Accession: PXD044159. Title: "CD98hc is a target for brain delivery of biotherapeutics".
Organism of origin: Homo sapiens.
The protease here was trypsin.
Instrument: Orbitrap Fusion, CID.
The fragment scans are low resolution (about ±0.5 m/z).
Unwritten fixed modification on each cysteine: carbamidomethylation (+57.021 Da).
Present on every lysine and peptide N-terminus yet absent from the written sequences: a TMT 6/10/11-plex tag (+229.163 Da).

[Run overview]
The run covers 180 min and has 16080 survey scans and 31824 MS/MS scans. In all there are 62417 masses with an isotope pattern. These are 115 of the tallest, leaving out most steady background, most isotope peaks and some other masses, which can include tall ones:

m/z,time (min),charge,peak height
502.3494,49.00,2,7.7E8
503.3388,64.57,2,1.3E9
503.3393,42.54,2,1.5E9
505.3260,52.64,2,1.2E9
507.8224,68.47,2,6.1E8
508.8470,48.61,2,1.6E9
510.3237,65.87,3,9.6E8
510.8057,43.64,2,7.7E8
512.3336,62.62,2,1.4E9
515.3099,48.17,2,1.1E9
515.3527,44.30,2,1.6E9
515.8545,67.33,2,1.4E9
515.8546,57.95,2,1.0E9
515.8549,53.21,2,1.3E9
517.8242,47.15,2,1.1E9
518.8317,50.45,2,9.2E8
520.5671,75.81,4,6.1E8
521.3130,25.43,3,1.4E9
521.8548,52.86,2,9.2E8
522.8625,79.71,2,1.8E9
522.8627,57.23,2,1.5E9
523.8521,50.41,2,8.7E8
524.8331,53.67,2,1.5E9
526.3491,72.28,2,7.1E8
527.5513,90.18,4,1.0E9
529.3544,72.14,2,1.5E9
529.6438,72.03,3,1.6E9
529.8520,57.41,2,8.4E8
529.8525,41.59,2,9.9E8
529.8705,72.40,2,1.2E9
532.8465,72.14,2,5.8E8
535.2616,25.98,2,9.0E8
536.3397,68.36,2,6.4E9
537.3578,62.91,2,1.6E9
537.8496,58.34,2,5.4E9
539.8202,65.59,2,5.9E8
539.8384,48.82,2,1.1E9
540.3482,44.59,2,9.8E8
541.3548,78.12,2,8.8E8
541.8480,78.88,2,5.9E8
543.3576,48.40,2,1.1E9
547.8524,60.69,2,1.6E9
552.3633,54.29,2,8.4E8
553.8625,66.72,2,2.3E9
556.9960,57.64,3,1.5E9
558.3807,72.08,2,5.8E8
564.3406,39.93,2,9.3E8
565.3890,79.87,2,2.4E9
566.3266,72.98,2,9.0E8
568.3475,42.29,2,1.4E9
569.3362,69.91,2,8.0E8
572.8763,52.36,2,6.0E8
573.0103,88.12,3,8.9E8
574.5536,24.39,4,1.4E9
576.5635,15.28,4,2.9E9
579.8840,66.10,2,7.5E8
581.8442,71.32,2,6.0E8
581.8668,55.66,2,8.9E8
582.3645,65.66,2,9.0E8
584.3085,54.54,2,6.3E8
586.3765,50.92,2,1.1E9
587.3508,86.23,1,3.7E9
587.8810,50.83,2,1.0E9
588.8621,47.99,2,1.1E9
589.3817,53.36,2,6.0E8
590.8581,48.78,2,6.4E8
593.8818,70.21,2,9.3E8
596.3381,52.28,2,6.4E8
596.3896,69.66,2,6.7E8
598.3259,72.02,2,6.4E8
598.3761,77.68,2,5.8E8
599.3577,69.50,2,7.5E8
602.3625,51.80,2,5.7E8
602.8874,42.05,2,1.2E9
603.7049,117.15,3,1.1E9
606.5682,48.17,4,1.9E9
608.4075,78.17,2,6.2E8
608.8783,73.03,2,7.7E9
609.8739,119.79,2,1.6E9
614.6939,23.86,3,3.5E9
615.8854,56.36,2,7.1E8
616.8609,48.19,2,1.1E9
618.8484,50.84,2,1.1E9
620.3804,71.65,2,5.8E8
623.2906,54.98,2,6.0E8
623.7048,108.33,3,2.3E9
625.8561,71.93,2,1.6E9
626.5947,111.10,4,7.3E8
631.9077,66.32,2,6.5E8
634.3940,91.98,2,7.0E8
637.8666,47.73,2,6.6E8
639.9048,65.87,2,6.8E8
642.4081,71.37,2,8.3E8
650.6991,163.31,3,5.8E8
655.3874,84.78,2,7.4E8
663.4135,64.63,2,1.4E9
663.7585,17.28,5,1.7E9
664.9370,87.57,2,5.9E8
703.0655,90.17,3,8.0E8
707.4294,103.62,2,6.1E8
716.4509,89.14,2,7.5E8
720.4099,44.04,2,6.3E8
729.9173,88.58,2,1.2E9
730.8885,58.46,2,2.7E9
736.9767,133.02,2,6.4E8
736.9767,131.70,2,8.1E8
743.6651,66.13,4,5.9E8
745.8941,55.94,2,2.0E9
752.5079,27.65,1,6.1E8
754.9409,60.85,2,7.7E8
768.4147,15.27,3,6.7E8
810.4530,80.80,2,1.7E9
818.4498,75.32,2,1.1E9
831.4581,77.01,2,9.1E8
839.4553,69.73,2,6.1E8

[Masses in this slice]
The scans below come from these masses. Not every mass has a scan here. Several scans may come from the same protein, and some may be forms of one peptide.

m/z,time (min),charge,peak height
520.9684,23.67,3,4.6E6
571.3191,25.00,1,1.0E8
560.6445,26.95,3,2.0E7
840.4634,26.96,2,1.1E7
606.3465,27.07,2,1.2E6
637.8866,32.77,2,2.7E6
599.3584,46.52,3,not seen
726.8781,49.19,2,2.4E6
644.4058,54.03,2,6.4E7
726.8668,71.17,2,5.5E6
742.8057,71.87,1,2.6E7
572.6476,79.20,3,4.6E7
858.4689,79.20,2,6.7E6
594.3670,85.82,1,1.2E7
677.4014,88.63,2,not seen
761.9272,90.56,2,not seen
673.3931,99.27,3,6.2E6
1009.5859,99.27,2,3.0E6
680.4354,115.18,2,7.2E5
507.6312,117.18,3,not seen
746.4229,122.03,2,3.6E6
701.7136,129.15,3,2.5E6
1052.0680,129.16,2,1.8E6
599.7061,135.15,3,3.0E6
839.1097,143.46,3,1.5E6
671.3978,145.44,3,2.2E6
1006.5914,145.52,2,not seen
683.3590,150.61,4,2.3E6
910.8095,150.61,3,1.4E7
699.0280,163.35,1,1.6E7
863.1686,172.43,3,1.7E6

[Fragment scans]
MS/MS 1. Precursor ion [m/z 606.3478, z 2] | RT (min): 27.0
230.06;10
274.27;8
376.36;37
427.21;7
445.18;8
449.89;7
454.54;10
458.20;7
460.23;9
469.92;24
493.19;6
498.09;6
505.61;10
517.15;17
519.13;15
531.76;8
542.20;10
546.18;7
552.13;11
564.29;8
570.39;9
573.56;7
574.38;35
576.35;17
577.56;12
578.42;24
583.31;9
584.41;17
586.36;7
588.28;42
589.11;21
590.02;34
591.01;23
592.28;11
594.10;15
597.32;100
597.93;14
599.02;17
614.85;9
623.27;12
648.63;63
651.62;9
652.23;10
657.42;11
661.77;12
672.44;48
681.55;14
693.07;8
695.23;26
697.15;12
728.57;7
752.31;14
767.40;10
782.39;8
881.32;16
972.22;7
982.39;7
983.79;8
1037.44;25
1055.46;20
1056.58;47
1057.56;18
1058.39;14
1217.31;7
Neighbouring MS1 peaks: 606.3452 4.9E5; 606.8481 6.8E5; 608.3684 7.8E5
Annotated peaks: 274.27 = y2+ +VR | 460.23 = y3+ +W | 517.15 = y4+ +G | 767.40 = y6+ +HI | 881.32 = y7+ +N | 445.18 = b2+ +TN | 695.23 = b4+ +HI | 752.31 = b5+ +G | 1037.44 = b7+ +WV | 427.21 = b2-H2O+ | 564.29 = b3-H2O+ | 597.32 = precursor-H2O++
Candidate sequences:
- TNHIGWVR - probable, 95%
Source protein: Formin-like protein 3 (FMNL3, Q8IVF7) (or a close relative)

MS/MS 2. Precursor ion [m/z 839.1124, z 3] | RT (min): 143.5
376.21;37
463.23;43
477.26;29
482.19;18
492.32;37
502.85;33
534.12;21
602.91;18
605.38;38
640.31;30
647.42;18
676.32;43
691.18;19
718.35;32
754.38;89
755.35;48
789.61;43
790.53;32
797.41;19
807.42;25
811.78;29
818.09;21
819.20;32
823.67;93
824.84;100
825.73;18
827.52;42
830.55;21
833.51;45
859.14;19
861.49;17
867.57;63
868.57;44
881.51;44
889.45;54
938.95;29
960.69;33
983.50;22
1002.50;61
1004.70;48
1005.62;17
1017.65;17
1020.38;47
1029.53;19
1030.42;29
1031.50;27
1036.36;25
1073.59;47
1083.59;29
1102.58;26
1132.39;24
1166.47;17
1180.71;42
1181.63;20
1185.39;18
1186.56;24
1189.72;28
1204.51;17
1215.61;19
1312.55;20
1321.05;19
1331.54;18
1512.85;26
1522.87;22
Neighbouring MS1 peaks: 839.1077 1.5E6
Annotated peaks: 376.21 = y1+ +K | 477.26 = y2+ +T | 640.31 = y3+ +Y | 754.38 = y4+ +N | 867.57 = y5+ +L | 1004.70 = y6+ +H | 502.85 = y6++ | 1204.51 = y8+ +SL | 602.91 = y8++ | 1017.65 = y15++ | 482.19 = b2+ +HD | 797.41 = b5+ +MLA | 983.50 = b6+ +W | 492.32 = b6++ | 824.84 = b12++ | 881.51 = b13++ +L | 938.95 = b14++ +N | 1020.38 = b15++ +Y | 647.42 = b9-H2O++ | 691.18 = b10-H2O++ or b10-NH3++ | 833.51 = precursor-H2O+++ | 755.35 = y4+ isotope | 868.57 = y5+ isotope | 1005.62 = y6+ isotope
Candidate sequences:
- HDMLAWVNDSLHLNYTK - confident, 99%
Source protein: Microtubule-associated protein RP/EB family member 3 (MAPRE3, Q9UPY8)

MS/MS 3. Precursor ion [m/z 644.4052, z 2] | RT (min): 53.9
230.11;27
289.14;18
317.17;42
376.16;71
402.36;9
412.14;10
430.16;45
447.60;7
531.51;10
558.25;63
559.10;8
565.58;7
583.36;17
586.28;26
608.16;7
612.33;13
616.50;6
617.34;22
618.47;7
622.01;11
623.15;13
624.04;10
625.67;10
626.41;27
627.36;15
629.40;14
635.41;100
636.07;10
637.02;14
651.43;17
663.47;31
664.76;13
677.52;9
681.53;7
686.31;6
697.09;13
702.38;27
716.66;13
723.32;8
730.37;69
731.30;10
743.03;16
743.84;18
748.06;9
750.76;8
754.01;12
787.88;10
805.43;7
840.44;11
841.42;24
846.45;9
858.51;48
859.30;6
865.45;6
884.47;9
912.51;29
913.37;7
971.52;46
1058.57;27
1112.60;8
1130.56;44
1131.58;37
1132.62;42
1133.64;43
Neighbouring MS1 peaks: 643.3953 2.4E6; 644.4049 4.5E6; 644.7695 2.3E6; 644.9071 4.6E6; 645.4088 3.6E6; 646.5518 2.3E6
Annotated peaks: 376.16 = y1+ +K | 586.28 = y3+ +PL | 730.37 = y5+ +SG | 858.51 = y6+ +Q | 971.52 = y7+ +I | 317.17 = b1+ +S | 430.16 = b2+ +I | 558.25 = b3+ +Q | 702.38 = b5+ +SG | 912.51 = b7+ +PL | 840.44 = y6-H2O+ | 841.42 = y6-NH3+ | 412.14 = b2-H2O+ | 289.14 = a1+ | 617.34 = a4+ | 884.47 = a7+ | 635.41 = precursor-H2O++ | 559.10 = b3+ isotope | 731.30 = y5+ isotope | 913.37 = b7+ isotope
Candidate sequences:
- SIQSGPLK - probable, 95%
Source protein: MICOS complex subunit MIC60 (IMMT, Q16891)

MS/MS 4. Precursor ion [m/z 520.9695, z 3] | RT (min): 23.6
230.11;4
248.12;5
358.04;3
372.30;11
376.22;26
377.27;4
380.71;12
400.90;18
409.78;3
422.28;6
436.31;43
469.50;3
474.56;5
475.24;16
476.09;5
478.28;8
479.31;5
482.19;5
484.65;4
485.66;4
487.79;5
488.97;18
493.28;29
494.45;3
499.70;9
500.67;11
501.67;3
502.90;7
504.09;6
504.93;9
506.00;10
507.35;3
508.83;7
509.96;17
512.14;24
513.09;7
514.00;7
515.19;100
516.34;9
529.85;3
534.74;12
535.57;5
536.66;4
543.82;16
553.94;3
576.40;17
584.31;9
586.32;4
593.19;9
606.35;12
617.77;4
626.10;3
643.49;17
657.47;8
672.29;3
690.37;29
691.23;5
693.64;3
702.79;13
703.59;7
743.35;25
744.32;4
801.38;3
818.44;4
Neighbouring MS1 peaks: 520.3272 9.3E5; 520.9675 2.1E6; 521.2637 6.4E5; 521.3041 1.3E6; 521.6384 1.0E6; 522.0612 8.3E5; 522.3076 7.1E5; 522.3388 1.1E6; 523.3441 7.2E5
Annotated peaks: 376.22 = y1+ +K | 475.24 = y2+ +V | 576.40 = y3+ +T | 690.37 = y4+ +N | 818.44 = y5+ +Q | 409.78 = y5++ | 606.35 = b3+ +FTQ | 743.35 = b4+ +H | 372.30 = b4++ | 436.31 = b5++ +Q | 493.28 = b6++ +N | 543.82 = b7++ +T | 400.90 = y5-H2O++ | 534.74 = b7-H2O++ | 593.19 = b8++ or y8++ | 515.19 = precursor-H2O+++ | 476.09 = y2+ isotope | 691.23 = y4+ isotope | 744.32 = b4+ isotope
Candidate sequences:
- FTQHQNTVK - confident, 99%
Source protein: Golgin subfamily A member 4 (GOLGA4, Q13439)

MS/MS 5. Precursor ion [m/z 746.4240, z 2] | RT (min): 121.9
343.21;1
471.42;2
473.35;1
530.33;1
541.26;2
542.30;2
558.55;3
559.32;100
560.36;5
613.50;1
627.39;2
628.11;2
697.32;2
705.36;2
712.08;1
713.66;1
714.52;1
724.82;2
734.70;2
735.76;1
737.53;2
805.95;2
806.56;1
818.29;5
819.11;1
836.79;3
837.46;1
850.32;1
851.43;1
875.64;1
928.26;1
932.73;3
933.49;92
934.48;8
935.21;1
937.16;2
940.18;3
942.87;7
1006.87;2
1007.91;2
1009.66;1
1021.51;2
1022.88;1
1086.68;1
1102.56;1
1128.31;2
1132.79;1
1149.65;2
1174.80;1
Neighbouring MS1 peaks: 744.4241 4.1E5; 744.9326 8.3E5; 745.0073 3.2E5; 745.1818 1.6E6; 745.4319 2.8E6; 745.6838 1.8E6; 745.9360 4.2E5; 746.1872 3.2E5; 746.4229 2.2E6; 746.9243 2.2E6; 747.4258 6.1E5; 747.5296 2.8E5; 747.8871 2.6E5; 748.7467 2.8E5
Annotated peaks: 559.32 = y5+ | 471.42 = b2+ +LQ | 558.55 = b3+ +S | 818.29 = b5+ +FL | 933.49 = b6+ +D | 560.36 = y5+ isotope | 819.11 = b5+ isotope
Candidate sequences:
- LQSFLDPSVTR - confident, 99%
Source protein: Formin-like protein 3 (FMNL3, Q8IVF7)

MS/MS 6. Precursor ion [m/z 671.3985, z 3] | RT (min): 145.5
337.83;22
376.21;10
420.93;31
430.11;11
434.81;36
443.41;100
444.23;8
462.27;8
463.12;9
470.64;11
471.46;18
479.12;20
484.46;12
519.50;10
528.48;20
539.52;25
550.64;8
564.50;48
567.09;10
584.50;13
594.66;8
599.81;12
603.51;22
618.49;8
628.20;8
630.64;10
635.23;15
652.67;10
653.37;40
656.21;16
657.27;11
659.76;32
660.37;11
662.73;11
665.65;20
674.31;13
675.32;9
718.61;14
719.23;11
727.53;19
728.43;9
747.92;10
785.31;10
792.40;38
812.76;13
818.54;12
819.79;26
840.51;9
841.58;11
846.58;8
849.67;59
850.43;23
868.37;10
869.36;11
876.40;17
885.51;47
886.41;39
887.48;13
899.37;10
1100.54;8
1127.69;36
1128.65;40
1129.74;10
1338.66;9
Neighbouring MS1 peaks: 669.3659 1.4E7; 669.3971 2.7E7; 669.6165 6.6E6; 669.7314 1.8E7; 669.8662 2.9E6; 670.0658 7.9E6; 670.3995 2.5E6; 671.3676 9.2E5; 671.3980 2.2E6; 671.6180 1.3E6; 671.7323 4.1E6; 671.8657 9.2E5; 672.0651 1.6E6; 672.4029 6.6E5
Annotated peaks: 376.21 = y1+ +K | 463.12 = y2+ +S | 674.31 = y4+ +PN | 337.83 = y4++ | 885.51 = y6+ +PN | 443.41 = y6++ | 479.12 = y7++ +A | 792.40 = y13++ | 430.11 = b2+ +SI | 727.53 = b5+ +ALL | 840.51 = b6+ +L | 420.93 = b6++ | 471.46 = b7++ +T | 1127.69 = b9+ +DA | 564.50 = b9++ | 1338.66 = b11+ +PN | 718.61 = b12++ +P | 665.65 = precursor-H2O+++ | 728.43 = b5+ isotope
Candidate sequences:
- SIALLLTDAPNPNSK - confident, 99%
Source protein: Synaptopodin-2 (SYNPO2, Q9UMS6)

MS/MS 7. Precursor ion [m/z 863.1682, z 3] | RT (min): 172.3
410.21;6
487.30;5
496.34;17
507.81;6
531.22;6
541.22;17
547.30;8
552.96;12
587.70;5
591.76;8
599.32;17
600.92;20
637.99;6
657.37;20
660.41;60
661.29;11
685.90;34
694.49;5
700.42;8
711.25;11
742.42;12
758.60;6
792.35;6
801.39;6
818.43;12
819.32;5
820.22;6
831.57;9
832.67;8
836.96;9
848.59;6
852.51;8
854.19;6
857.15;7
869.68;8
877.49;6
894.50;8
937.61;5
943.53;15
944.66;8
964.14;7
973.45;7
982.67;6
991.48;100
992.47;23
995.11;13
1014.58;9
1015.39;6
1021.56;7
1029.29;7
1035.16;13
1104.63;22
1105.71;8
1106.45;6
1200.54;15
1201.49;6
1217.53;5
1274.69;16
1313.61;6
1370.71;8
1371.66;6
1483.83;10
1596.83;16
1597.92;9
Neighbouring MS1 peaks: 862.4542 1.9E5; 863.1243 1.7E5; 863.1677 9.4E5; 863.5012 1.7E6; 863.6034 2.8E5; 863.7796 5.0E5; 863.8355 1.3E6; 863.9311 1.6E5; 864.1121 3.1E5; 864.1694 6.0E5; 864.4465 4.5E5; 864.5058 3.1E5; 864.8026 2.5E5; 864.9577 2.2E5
Annotated peaks: 991.48 = y9+ | 1104.63 = y10+ +L | 552.96 = y10++ | 1217.53 = y11+ +I | 1274.69 = y12+ +G | 637.99 = y12++ | 694.49 = y13++ +I | 836.96 = y15++ +VW | 1014.58 = b8+ | 1313.61 = b10+ +WI | 657.37 = b10++ | 685.90 = b11++ +G | 1483.83 = b12+ +I | 742.42 = b12++ | 1596.83 = b13+ +L | 848.59 = b14++ +V | 711.25 = y7-H2O+ | 973.45 = y9-H2O+ | 877.49 = y16-H2O++ | 496.34 = y9++ or y5-NH3+ | 1200.54 = b9+ or y11-NH3+ | 1370.71 = b11+ or y13-NH3+ | 857.15 = precursor-H2O+++ | 992.47 = y9+ isotope | 1015.39 = b8+ isotope | 1105.71 = y10+ isotope | 1597.92 = b13+ isotope
Candidate sequences:
- LIMAGTVVWIGILVYTDPAGLR - probable, 90%
Source protein: Sterol regulatory element-binding protein cleavage-activating protein (SCAP, Q12770)

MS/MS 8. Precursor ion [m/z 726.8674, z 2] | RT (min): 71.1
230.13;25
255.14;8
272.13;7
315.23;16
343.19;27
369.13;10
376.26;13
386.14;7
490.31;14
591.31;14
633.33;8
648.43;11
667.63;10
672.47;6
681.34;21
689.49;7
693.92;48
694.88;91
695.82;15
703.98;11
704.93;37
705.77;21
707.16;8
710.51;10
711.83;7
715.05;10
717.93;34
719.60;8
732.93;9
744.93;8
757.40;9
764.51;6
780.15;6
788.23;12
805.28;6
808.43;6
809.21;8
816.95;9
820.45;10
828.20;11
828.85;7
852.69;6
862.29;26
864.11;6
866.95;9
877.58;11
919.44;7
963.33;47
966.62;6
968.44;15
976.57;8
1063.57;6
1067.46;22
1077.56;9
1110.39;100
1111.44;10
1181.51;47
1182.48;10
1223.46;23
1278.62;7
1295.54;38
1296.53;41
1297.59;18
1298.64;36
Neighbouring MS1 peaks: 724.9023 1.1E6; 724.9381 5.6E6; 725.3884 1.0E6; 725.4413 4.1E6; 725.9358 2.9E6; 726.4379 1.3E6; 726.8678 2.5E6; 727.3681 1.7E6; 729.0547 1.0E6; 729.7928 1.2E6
Annotated peaks: 272.13 = y2+ +PR | 386.14 = y3+ +N | 805.28 = y6+ +CCV | 862.29 = y7+ +G | 963.33 = y8+ +T | 1110.39 = y9+ +F | 343.19 = b1+ +L | 490.31 = b2+ +F | 591.31 = b3+ +T | 648.43 = b4+ +G | 808.43 = b5+ +C | 968.44 = b6+ +C | 1067.46 = b7+ +V | 1181.51 = b8+ +N | 1278.62 = b9+ +P | 255.14 = y2-NH3+ | 369.13 = y3-NH3+ | 788.23 = y6-NH3+ | 315.23 = a1+ | 717.93 = precursor-H2O++ | 1111.44 = y9+ isotope | 1182.48 = b8+ isotope
Candidate sequences:
- LFTGCCVNPR - confident, 99%
Source protein: Calcium homeostasis modulator protein 5 (CALHM5, Q8N5C1)

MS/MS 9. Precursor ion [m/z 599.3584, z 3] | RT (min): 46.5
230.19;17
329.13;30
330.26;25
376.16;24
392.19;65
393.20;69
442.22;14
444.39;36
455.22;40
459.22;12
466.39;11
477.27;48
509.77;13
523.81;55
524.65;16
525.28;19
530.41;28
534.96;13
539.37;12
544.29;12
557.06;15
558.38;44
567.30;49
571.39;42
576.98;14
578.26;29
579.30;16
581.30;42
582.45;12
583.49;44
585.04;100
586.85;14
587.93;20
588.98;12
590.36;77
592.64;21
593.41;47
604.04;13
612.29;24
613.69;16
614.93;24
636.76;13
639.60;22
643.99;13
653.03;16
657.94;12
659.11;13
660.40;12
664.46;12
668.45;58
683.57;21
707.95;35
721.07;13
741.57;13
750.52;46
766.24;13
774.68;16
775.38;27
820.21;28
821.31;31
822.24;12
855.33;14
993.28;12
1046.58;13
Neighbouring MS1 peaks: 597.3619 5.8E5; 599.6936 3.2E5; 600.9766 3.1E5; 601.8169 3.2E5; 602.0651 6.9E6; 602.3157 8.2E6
Annotated peaks: 376.16 = y1+ +K | 477.27 = y2+ +T | 590.36 = y3+ +I | 750.52 = y4+ +C | 444.39 = y5++ +H | 544.29 = y7++ +AE | 612.29 = b3+ +RLL | 455.22 = b6++ +PAE | 1046.58 = b7+ +H | 523.81 = b7++ | 604.04 = b8++ +C | 660.40 = b9++ +I | 459.22 = y2-H2O+
Candidate sequences:
- RLLPAEHCITK - confident, 99%
Source protein: Zinc finger MIZ domain-containing protein 2 (ZMIZ2, Q8NF64) (or a close relative)

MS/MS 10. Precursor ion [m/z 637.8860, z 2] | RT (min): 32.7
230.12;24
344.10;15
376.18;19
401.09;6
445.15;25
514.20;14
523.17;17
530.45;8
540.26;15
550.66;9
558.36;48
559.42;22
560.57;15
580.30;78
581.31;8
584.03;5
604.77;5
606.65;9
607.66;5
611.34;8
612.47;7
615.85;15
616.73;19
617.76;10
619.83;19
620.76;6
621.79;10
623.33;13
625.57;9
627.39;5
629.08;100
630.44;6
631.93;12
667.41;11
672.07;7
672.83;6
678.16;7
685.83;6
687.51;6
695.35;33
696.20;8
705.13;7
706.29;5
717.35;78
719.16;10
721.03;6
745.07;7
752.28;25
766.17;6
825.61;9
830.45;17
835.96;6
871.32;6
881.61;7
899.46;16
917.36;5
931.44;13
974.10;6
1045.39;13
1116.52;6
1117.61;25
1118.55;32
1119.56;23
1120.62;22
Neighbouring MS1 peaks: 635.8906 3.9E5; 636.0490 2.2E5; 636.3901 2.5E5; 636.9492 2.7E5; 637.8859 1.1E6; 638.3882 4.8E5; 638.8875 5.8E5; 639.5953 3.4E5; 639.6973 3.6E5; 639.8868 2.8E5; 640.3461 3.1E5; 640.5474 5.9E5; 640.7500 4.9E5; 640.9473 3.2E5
Annotated peaks: 376.18 = y1+ +K | 523.17 = y2+ +F | 580.30 = y3+ +G | 717.35 = y4+ +H | 830.45 = y5+ +I | 931.44 = y6+ +T | 344.10 = b1+ +N | 445.15 = b2+ +T | 558.36 = b3+ +I | 695.35 = b4+ +H | 752.28 = b5+ +G | 899.46 = b6+ +F | 540.26 = b3-H2O+ | 871.32 = a6+ | 629.08 = precursor-H2O++ | 559.42 = b3+ isotope | 581.31 = y3+ isotope | 696.20 = b4+ isotope
Candidate sequences:
- NTIHGFK - confident, 99%
Source protein: Heat shock 70 kDa protein 4L (HSPA4L, O95757)

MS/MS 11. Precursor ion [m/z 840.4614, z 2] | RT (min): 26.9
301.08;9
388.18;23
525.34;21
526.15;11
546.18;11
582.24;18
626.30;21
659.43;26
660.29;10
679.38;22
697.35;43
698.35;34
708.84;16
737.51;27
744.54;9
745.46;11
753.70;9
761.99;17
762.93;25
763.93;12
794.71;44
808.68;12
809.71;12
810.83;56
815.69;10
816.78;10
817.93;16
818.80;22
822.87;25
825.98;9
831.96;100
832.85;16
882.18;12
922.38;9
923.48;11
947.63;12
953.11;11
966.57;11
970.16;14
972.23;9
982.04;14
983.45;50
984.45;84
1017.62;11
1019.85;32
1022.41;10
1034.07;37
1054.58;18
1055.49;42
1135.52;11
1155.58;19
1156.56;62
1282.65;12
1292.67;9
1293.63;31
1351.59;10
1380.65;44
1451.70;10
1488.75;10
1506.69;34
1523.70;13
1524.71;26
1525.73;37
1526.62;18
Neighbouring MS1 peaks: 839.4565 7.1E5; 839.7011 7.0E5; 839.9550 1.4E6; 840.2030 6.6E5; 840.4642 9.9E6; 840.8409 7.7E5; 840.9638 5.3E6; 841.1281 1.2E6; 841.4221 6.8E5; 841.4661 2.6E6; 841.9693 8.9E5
Annotated peaks: 546.18 = y4+ | 659.43 = y5+ +L | 983.45 = y8+ +PQV | 1054.58 = y9+ +A | 1155.58 = y10+ +T | 1292.67 = y11+ +H | 301.08 = b1+ +A | 388.18 = b2+ +S | 525.34 = b3+ +H | 626.30 = b4+ +T | 697.35 = b5+ +A | 922.38 = b7+ +PQ | 966.57 = y8-NH3+ | 679.38 = b5-H2O+ | 1351.59 = b11-NH3+ | 1488.75 = b12-NH3+ | 660.29 = y5+ isotope
Candidate sequences:
- ASHTAPQVLFSHR - confident, 99%
Source protein: Actin-related protein 2/3 complex subunit 2 (ARPC2, O15144)

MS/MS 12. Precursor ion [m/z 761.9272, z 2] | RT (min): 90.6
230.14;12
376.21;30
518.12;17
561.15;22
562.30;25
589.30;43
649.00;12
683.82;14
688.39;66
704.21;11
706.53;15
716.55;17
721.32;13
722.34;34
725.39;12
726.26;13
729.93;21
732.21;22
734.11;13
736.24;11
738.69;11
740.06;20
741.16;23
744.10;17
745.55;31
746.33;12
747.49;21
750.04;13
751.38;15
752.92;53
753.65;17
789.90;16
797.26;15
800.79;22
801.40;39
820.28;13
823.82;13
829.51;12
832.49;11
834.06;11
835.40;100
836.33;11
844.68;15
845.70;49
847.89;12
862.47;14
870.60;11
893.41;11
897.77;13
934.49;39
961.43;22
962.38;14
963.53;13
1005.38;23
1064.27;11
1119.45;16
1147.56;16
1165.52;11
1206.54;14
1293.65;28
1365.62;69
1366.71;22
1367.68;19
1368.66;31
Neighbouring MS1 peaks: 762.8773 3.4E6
Annotated peaks: 562.30 = y2+ +WK | 722.34 = y3+ +C | 835.40 = y4+ +L | 934.49 = y5+ +V | 1005.38 = y6+ +A | 1206.54 = y8+ +SN | 518.12 = b3+ +SSN | 589.30 = b4+ +A | 688.39 = b5+ +V | 801.40 = b6+ +L | 961.43 = b7+ +C | 1147.56 = b8+ +W | 376.21 = y1+ or a2+ | 1119.45 = y7+ or a8+ | 752.92 = precursor-H2O++ | 836.33 = y4+ isotope | 962.38 = b7+ isotope
Candidate sequences:
- SSNAVLCWK - confident, 99%
Source protein: Huntingtin-interacting protein 1 (HIP1, O00291)

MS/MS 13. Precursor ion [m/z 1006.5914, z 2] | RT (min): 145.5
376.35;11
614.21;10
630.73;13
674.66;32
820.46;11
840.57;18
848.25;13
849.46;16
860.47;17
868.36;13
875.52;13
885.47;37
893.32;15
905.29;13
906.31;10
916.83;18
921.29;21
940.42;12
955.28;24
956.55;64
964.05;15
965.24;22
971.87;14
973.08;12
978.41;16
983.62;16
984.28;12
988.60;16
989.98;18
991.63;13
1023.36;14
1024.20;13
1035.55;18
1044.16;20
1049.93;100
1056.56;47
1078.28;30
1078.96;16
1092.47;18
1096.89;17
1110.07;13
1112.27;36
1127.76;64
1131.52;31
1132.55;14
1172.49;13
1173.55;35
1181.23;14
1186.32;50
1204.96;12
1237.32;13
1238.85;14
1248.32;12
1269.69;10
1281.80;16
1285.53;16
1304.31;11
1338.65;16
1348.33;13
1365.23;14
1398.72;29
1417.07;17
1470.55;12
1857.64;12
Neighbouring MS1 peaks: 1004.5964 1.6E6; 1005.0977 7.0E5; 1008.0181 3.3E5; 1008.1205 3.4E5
Same neutral mass as scan 6, in a different charge state and at about the same time. The peaks in common include scan 6's b6+, b9+, b11+, y1+, y4+ and y6+.
Annotated peaks: 376.35 = y1+ +K | 674.66 = y4+ +PNS | 885.47 = y6+ +PN | 956.55 = y7+ +A | 1172.49 = y9+ +TD | 1285.53 = y10+ +L | 1398.72 = y11+ +L | 614.21 = b4+ | 840.57 = b6+ +LL | 1056.56 = b8+ +TD | 1127.76 = b9+ +A | 1338.65 = b11+ +PN
Candidate sequences:
- SIALLLTDAPNPNSK - confident, 99%
Source protein: Synaptopodin-2 (SYNPO2, Q9UMS6)

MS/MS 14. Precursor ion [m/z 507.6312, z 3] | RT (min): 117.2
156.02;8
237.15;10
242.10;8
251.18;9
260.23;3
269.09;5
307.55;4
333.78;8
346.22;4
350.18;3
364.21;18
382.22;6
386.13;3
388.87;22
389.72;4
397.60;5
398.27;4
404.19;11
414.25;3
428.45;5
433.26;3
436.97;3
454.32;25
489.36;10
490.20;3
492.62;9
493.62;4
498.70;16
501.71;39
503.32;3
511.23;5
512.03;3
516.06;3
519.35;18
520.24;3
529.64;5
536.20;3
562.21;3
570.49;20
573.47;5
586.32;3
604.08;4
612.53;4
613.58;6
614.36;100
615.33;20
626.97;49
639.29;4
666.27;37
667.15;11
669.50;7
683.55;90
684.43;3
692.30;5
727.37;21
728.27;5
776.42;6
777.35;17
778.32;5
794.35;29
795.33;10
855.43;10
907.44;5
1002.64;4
Annotated peaks: 156.02 = y1+ +H | 269.09 = y2+ +L | 382.22 = y3+ +L | 519.35 = y4+ +H | 666.27 = y5+ +F | 333.78 = y5++ | 794.35 = y6+ +Q | 397.60 = y6++ | 907.44 = y7+ +I | 454.32 = y7++ | 404.19 = b2+ +SS | 614.36 = b4+ +PL | 727.37 = b5+ +I | 855.43 = b6+ +Q | 1002.64 = b7+ +F | 570.49 = b8++ +H | 626.97 = b9++ +L | 683.55 = b10++ +L | 777.35 = y6-NH3+ | 386.13 = b2-H2O+ | 586.32 = a4+ | 364.21 = b5++ or y3-H2O+ | 520.24 = y4+ isotope | 615.33 = b4+ isotope | 667.15 = y5+ isotope | 728.27 = b5+ isotope | 778.32 = y6-NH3+ isotope | 795.33 = y6+ isotope
Candidate sequences:
- SSPLIQFHLLH - confident, 99%
Source protein: AP-2 complex subunit alpha-2 (AP2A2, O94973)

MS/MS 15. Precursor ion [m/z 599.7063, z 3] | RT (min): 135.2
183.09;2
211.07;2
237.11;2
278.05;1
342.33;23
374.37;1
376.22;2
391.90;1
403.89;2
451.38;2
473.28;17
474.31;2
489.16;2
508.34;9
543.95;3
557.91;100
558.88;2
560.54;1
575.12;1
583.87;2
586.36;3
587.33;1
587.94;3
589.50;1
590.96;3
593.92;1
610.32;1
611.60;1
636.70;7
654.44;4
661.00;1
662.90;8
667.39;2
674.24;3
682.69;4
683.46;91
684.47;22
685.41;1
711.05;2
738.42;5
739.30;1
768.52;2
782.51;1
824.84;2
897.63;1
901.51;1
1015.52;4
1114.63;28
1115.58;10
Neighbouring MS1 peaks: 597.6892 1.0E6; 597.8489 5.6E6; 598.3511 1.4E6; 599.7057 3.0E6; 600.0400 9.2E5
Annotated peaks: 376.22 = y1+ +K | 473.28 = y2+ +P | 237.11 = y2++ | 586.36 = y3+ +L | 683.46 = y4+ +P | 342.33 = y4++ | 667.39 = b5+ | 738.42 = b6+ +A | 901.51 = b7+ +Y | 451.38 = b7++ | 1015.52 = b8+ +N | 508.34 = b8++ | 1114.63 = b9+ +V | 557.91 = b9++ | 662.90 = b11++ +PL | 474.31 = y2+ isotope | 587.33 = y3+ isotope | 684.47 = y4+ isotope | 739.30 = b6+ isotope | 1115.58 = b9+ isotope
Candidate sequences:
- VLGPAAYNVPLPK - confident, 99%
Source protein: MICOS complex subunit MIC60 (IMMT, Q16891)

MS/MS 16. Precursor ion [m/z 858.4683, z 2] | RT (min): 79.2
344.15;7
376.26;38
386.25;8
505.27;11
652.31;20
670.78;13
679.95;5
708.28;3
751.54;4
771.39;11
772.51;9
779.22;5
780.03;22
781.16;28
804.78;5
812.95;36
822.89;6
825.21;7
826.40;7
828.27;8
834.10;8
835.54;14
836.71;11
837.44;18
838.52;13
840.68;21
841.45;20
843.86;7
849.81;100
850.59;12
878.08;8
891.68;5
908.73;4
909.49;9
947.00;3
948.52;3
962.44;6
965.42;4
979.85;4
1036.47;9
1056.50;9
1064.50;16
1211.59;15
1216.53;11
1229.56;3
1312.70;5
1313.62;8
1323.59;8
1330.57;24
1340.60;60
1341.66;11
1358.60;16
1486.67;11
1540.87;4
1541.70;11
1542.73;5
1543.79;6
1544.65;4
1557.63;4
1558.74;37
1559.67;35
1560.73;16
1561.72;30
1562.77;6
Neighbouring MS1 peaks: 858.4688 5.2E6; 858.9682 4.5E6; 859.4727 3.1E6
Annotated peaks: 376.26 = y1+ +K | 505.27 = y2+ +E | 652.31 = y3+ +F | 751.54 = y4+ +V | 909.49 = y6+ +AS | 1056.50 = y7+ +F | 1216.53 = y8+ +C | 1330.57 = y9+ +N | 386.25 = b1+ +R | 965.42 = b6+ | 1064.50 = b7+ +V | 1211.59 = b8+ +F | 1340.60 = b9+ +E | 670.78 = b9++ | 1313.62 = y9-NH3+ | 948.52 = b6-NH3+ | 1323.59 = b9-NH3+ | 1036.47 = a7+ | 849.81 = precursor-H2O++ | 1341.66 = b9+ isotope
Candidate sequences:
- RNCFASVFEK - confident, 99%
Source protein: Actin-related protein 2/3 complex subunit 2 (ARPC2, O15144)

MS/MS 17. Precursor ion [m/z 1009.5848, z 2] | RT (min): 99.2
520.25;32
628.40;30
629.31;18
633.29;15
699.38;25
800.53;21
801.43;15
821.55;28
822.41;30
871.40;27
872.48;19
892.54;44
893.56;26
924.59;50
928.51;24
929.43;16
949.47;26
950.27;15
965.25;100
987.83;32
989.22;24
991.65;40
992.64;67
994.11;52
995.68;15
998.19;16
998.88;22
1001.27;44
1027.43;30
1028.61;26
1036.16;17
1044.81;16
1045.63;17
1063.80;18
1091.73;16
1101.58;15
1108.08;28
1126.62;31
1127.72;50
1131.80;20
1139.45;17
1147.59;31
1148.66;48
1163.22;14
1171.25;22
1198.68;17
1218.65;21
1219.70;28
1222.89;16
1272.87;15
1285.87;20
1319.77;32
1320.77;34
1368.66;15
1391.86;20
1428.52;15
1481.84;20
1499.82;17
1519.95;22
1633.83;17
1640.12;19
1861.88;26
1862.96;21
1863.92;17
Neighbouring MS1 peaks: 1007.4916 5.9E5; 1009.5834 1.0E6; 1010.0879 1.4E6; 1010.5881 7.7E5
Annotated peaks: 520.25 = y3+ +SGK | 633.29 = y4+ +I | 821.55 = y6+ +ST | 892.54 = y7+ +A | 991.65 = y8+ +V | 1147.59 = y10+ +GV | 1218.65 = y11+ +A | 1319.77 = y12+ +T | 628.40 = b4+ | 699.38 = b5+ +A | 800.53 = b6+ +T | 871.40 = b7+ +A | 928.51 = b8+ +G | 1027.43 = b9+ +V | 1126.62 = b10+ +V | 1368.66 = b13-NH3+ | 1481.84 = b14-NH3+ | 872.48 = b7+ isotope | 893.56 = y7+ isotope | 929.43 = b8+ isotope | 1320.77 = y12+ isotope
Candidate sequences:
- GVNQATAGVVASTISGK - confident, 99%
Source protein: Huntingtin-interacting protein 1 (HIP1, O00291)

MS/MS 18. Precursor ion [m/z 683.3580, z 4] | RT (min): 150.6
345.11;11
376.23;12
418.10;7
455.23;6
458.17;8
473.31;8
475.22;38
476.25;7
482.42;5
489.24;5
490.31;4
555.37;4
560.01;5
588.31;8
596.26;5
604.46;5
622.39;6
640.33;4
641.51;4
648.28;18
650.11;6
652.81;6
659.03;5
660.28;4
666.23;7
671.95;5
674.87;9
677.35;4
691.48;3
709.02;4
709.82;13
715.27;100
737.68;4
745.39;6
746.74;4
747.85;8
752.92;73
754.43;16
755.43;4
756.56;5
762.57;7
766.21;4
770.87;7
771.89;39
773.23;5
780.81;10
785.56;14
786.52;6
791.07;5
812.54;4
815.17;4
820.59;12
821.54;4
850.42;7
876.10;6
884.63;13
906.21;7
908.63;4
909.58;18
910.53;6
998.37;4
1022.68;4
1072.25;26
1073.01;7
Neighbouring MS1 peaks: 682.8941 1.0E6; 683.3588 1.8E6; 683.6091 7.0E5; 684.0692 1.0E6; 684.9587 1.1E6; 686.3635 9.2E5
Annotated peaks: 418.10 = y4+ | 475.22 = y5+ +G | 588.31 = y6+ +L | 770.87 = y15++ | 820.59 = y16++ +V | 884.63 = y17++ +Q | 850.42 = b6+ | 1072.25 = b18++ | 476.25 = y5+ isotope
Candidate sequences:
- LSFGDTLQVQNIHGAFNALGGADR - probable, 90%
Source protein: Endoplasmic reticulum-Golgi intermediate compartment protein 1 (ERGIC1, Q969X5)

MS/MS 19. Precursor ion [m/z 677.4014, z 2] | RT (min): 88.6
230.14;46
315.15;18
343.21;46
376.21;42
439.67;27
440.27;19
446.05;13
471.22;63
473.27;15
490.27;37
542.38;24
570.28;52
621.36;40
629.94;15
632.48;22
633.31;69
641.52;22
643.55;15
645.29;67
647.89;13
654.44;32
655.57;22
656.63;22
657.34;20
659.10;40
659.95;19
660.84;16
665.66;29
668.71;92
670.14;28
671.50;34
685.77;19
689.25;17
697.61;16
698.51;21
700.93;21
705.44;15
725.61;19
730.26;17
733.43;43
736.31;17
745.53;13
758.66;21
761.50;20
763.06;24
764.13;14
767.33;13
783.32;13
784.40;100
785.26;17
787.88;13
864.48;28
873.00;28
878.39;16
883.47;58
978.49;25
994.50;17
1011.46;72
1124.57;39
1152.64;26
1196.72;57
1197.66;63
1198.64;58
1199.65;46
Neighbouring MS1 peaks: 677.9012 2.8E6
Annotated peaks: 376.21 = y1+ +K | 490.27 = y2+ +N | 621.36 = y3+ +M | 784.40 = y4+ +Y | 883.47 = y5+ +V | 1011.46 = y6+ +Q | 343.21 = b1+ +L | 471.22 = b2+ +Q | 570.28 = b3+ +V | 733.43 = b4+ +Y | 864.48 = b5+ +M | 978.49 = b6+ +N | 473.27 = y2-NH3+ | 767.33 = y4-NH3+ | 994.50 = y6-NH3+ | 315.15 = a1+ | 542.38 = a3+ | 705.44 = a4+ | 668.71 = precursor-H2O++ | 785.26 = y4+ isotope
Candidate sequences:
- LQVYMNK - confident, 99%
Source protein: Armadillo repeat-containing X-linked protein 2 (ARMCX2, Q7L311)

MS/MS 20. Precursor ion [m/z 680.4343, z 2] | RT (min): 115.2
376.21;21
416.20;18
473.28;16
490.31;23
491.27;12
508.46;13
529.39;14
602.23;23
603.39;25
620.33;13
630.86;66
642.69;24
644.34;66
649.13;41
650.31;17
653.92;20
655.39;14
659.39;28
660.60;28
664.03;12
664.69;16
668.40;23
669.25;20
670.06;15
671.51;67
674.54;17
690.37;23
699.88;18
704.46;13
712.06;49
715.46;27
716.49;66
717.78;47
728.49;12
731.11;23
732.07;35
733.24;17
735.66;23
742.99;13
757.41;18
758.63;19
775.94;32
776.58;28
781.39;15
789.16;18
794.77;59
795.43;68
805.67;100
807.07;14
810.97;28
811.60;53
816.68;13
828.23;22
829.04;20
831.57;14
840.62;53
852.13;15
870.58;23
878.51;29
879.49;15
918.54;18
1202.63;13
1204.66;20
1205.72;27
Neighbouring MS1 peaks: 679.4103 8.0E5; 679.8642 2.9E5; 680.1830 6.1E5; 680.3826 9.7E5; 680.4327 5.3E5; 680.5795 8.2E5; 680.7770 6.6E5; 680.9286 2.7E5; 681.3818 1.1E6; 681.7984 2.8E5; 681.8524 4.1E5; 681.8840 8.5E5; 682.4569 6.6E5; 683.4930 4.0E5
Annotated peaks: 376.21 = y1+ +K | 490.31 = y2+ +N | 603.39 = y3+ +I | 716.49 = y4+ +I | 831.57 = y5+ +D | 416.20 = b2+ +SV | 529.39 = b3+ +I | 644.34 = b4+ +D | 757.41 = b5+ +I | 870.58 = b6+ +I | 473.28 = y2-NH3+ or y6++ | 671.51 = precursor-H2O++
Candidate sequences:
- SVIDIINK - confident, 99%
Source protein: Inactive phospholipase C-like protein 2 (PLCL2, Q9UPR0)

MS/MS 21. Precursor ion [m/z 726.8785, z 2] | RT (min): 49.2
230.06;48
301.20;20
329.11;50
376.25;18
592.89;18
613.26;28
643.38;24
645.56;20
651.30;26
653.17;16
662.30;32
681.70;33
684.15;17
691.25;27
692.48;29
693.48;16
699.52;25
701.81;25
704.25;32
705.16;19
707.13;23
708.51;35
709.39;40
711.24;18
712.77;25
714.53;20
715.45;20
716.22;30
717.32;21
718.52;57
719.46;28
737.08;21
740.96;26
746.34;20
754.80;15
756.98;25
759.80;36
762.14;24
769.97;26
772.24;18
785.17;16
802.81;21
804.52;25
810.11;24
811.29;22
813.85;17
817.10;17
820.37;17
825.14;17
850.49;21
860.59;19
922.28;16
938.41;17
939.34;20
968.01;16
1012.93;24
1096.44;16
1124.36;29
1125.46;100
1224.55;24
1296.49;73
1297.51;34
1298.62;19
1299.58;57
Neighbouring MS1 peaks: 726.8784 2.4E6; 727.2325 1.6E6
Annotated peaks: 376.25 = y1+ +K | 938.41 = y5+ | 1124.36 = y6+ +W | 329.11 = b1+ +V | 643.38 = b3+ +WQ | 301.20 = a1+
Candidate sequences:
- VWQCNCK - probable, 85%
Source protein: Protein Wnt-7b (WNT7B, P56706) (or a close relative)

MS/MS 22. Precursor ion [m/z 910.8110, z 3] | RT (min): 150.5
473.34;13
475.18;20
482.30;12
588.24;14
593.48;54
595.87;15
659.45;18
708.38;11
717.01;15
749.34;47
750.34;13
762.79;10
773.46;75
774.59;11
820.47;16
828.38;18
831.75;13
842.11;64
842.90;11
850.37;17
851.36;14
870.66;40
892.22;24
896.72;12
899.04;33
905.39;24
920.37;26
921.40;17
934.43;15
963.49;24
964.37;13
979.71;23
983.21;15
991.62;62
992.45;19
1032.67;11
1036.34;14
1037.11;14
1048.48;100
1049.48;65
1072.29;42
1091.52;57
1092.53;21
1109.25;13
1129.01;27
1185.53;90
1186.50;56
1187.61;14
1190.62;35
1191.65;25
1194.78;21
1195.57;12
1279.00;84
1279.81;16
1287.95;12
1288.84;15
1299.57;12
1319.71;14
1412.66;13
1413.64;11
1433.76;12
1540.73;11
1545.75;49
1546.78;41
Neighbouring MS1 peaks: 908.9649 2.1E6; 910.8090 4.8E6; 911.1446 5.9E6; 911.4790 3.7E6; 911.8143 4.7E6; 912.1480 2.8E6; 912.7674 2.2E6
The same neutral mass as scan 18, in a different charge state and at about the same time. Shared peaks include that scan's b6+, b18++, y5+, y6+ and y16++.
Annotated peaks: 475.18 = y5+ | 588.24 = y6+ +L | 659.45 = y7+ +A | 920.37 = y9+ +FN | 1048.48 = y11+ +GA | 593.48 = y12++ +H | 1412.66 = y14+ +NI | 1540.73 = y15+ +Q | 820.47 = y16++ +V | 991.62 = y19++ +TLQ | 1194.78 = y23++ | 749.34 = b5+ | 850.37 = b6+ +T | 963.49 = b7+ +L | 1091.52 = b8+ +Q | 1190.62 = b9+ +V | 1545.75 = b12+ +QNI | 842.11 = b13++ +H | 870.66 = b14++ +G | 979.71 = b16++ +AF | 1072.29 = b18++ +NA | 1279.00 = b23++ | 773.46 = b12++ or y8+ | 1185.53 = y12+ or b21++ | 750.34 = b5+ isotope | 921.40 = y9+ isotope | 964.37 = b7+ isotope | 1049.48 = y11+ isotope | 1092.53 = b8+ isotope | 1191.65 = b9+ isotope | 1413.64 = y14+ isotope | 1546.78 = b12+ isotope
Candidate sequences:
- LSFGDTLQVQNIHGAFNALGGADR - confident, 99%
Source protein: Endoplasmic reticulum-Golgi intermediate compartment protein 1 (ERGIC1, Q969X5)

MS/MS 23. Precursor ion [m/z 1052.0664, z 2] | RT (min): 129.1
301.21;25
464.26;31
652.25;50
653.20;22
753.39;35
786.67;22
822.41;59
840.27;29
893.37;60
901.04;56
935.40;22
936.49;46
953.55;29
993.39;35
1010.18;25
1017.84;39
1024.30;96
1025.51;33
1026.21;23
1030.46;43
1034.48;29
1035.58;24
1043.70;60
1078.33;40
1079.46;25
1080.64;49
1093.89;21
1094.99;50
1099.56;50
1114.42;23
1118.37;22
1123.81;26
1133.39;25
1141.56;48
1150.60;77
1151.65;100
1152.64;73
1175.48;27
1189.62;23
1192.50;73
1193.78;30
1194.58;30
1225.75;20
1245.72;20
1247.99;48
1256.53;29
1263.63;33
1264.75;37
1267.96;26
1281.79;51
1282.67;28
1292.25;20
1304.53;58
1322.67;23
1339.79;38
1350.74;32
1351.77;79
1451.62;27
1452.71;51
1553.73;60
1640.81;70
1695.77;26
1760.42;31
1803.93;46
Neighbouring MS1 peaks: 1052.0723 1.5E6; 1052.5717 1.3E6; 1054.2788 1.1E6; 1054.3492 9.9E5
Annotated peaks: 822.41 = y8+ | 893.37 = y9+ +A | 1150.60 = y12+ +ASV | 1263.63 = y13+ +I | 1350.74 = y14+ +S | 301.21 = b1+ +A | 464.26 = b2+ +Y | 753.39 = b5+ +STT | 840.27 = b6+ +S | 953.55 = b7+ +I | 935.40 = b7-H2O+ | 652.25 = y6+ or b4+ | 1451.62 = y15+ or b13+
Candidate sequences:
- AYSTTSIASVAGLTAAAYR - confident, 99%
Source protein: NADH dehydrogenase [ubiquinone] 1 alpha subcomplex subunit 11 (NDUFA11, Q86Y39)

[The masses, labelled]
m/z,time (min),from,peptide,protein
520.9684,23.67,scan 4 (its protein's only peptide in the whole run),FTQHQNTVK,GOLGA4 (rests on one peptide)
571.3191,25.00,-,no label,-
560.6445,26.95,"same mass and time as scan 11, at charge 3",ASHTAPQVLFSHR,ARPC2
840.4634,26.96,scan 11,ASHTAPQVLFSHR,ARPC2
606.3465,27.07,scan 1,TNHIGWVR,FMNL3 (or a close relative)
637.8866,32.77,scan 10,NTIHGFK,HSPA4L
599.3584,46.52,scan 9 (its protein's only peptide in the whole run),RLLPAEHCITK,ZMIZ2 (or a close relative) (rests on one peptide)
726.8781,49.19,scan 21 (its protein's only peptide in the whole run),VWQCNCK,WNT7B (or a close relative) (rests on one peptide)
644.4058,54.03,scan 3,SIQSGPLK,IMMT
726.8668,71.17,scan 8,LFTGCCVNPR,CALHM5
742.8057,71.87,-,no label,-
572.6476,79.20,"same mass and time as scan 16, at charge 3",RNCFASVFEK,ARPC2
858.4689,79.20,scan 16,RNCFASVFEK,ARPC2
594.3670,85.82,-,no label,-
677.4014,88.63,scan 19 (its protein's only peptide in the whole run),LQVYMNK,ARMCX2 (rests on one peptide)
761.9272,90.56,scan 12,SSNAVLCWK,HIP1
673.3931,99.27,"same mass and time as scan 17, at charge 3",GVNQATAGVVASTISGK,HIP1
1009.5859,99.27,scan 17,GVNQATAGVVASTISGK,HIP1
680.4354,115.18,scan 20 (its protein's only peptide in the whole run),SVIDIINK,PLCL2 (rests on one peptide)
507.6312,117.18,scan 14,SSPLIQFHLLH,AP2A2
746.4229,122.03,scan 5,LQSFLDPSVTR,FMNL3
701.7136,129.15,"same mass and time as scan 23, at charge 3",AYSTTSIASVAGLTAAAYR,NDUFA11
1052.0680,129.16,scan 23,AYSTTSIASVAGLTAAAYR,NDUFA11
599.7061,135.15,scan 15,VLGPAAYNVPLPK,IMMT
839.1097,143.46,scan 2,HDMLAWVNDSLHLNYTK,MAPRE3
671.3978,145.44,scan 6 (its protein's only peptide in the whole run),SIALLLTDAPNPNSK,SYNPO2 (rests on one peptide)
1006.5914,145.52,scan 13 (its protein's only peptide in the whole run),SIALLLTDAPNPNSK,SYNPO2 (rests on one peptide)
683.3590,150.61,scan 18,LSFGDTLQVQNIHGAFNALGGADR,ERGIC1
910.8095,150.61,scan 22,LSFGDTLQVQNIHGAFNALGGADR,ERGIC1
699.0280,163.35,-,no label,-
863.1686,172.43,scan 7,LIMAGTVVWIGILVYTDPAGLR,SCAP

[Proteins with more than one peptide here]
- Scans 1 and 5: 2 peptides of Formin-like protein 3 (FMNL3, Q8IVF7). These scans cover residues 86-96 and 119-126 of its 1028 residues. 1 of the peptides could also come from a close relative.
- Scans 3 and 15: 2 peptides of MICOS complex subunit MIC60 (IMMT, Q16891). These scans cover residues 89-101 and 103-110 of its 758 residues.
- Scans 11 and 16: 2 peptides of Actin-related protein 2/3 complex subunit 2 (ARPC2, O15144). These scans cover residues 118-127 and 191-203 of its 300 residues.
- Scans 12 and 17: 2 peptides of Huntingtin-interacting protein 1 (HIP1, O00291). These scans cover residues 86-94 and 941-957 of its 1037 residues.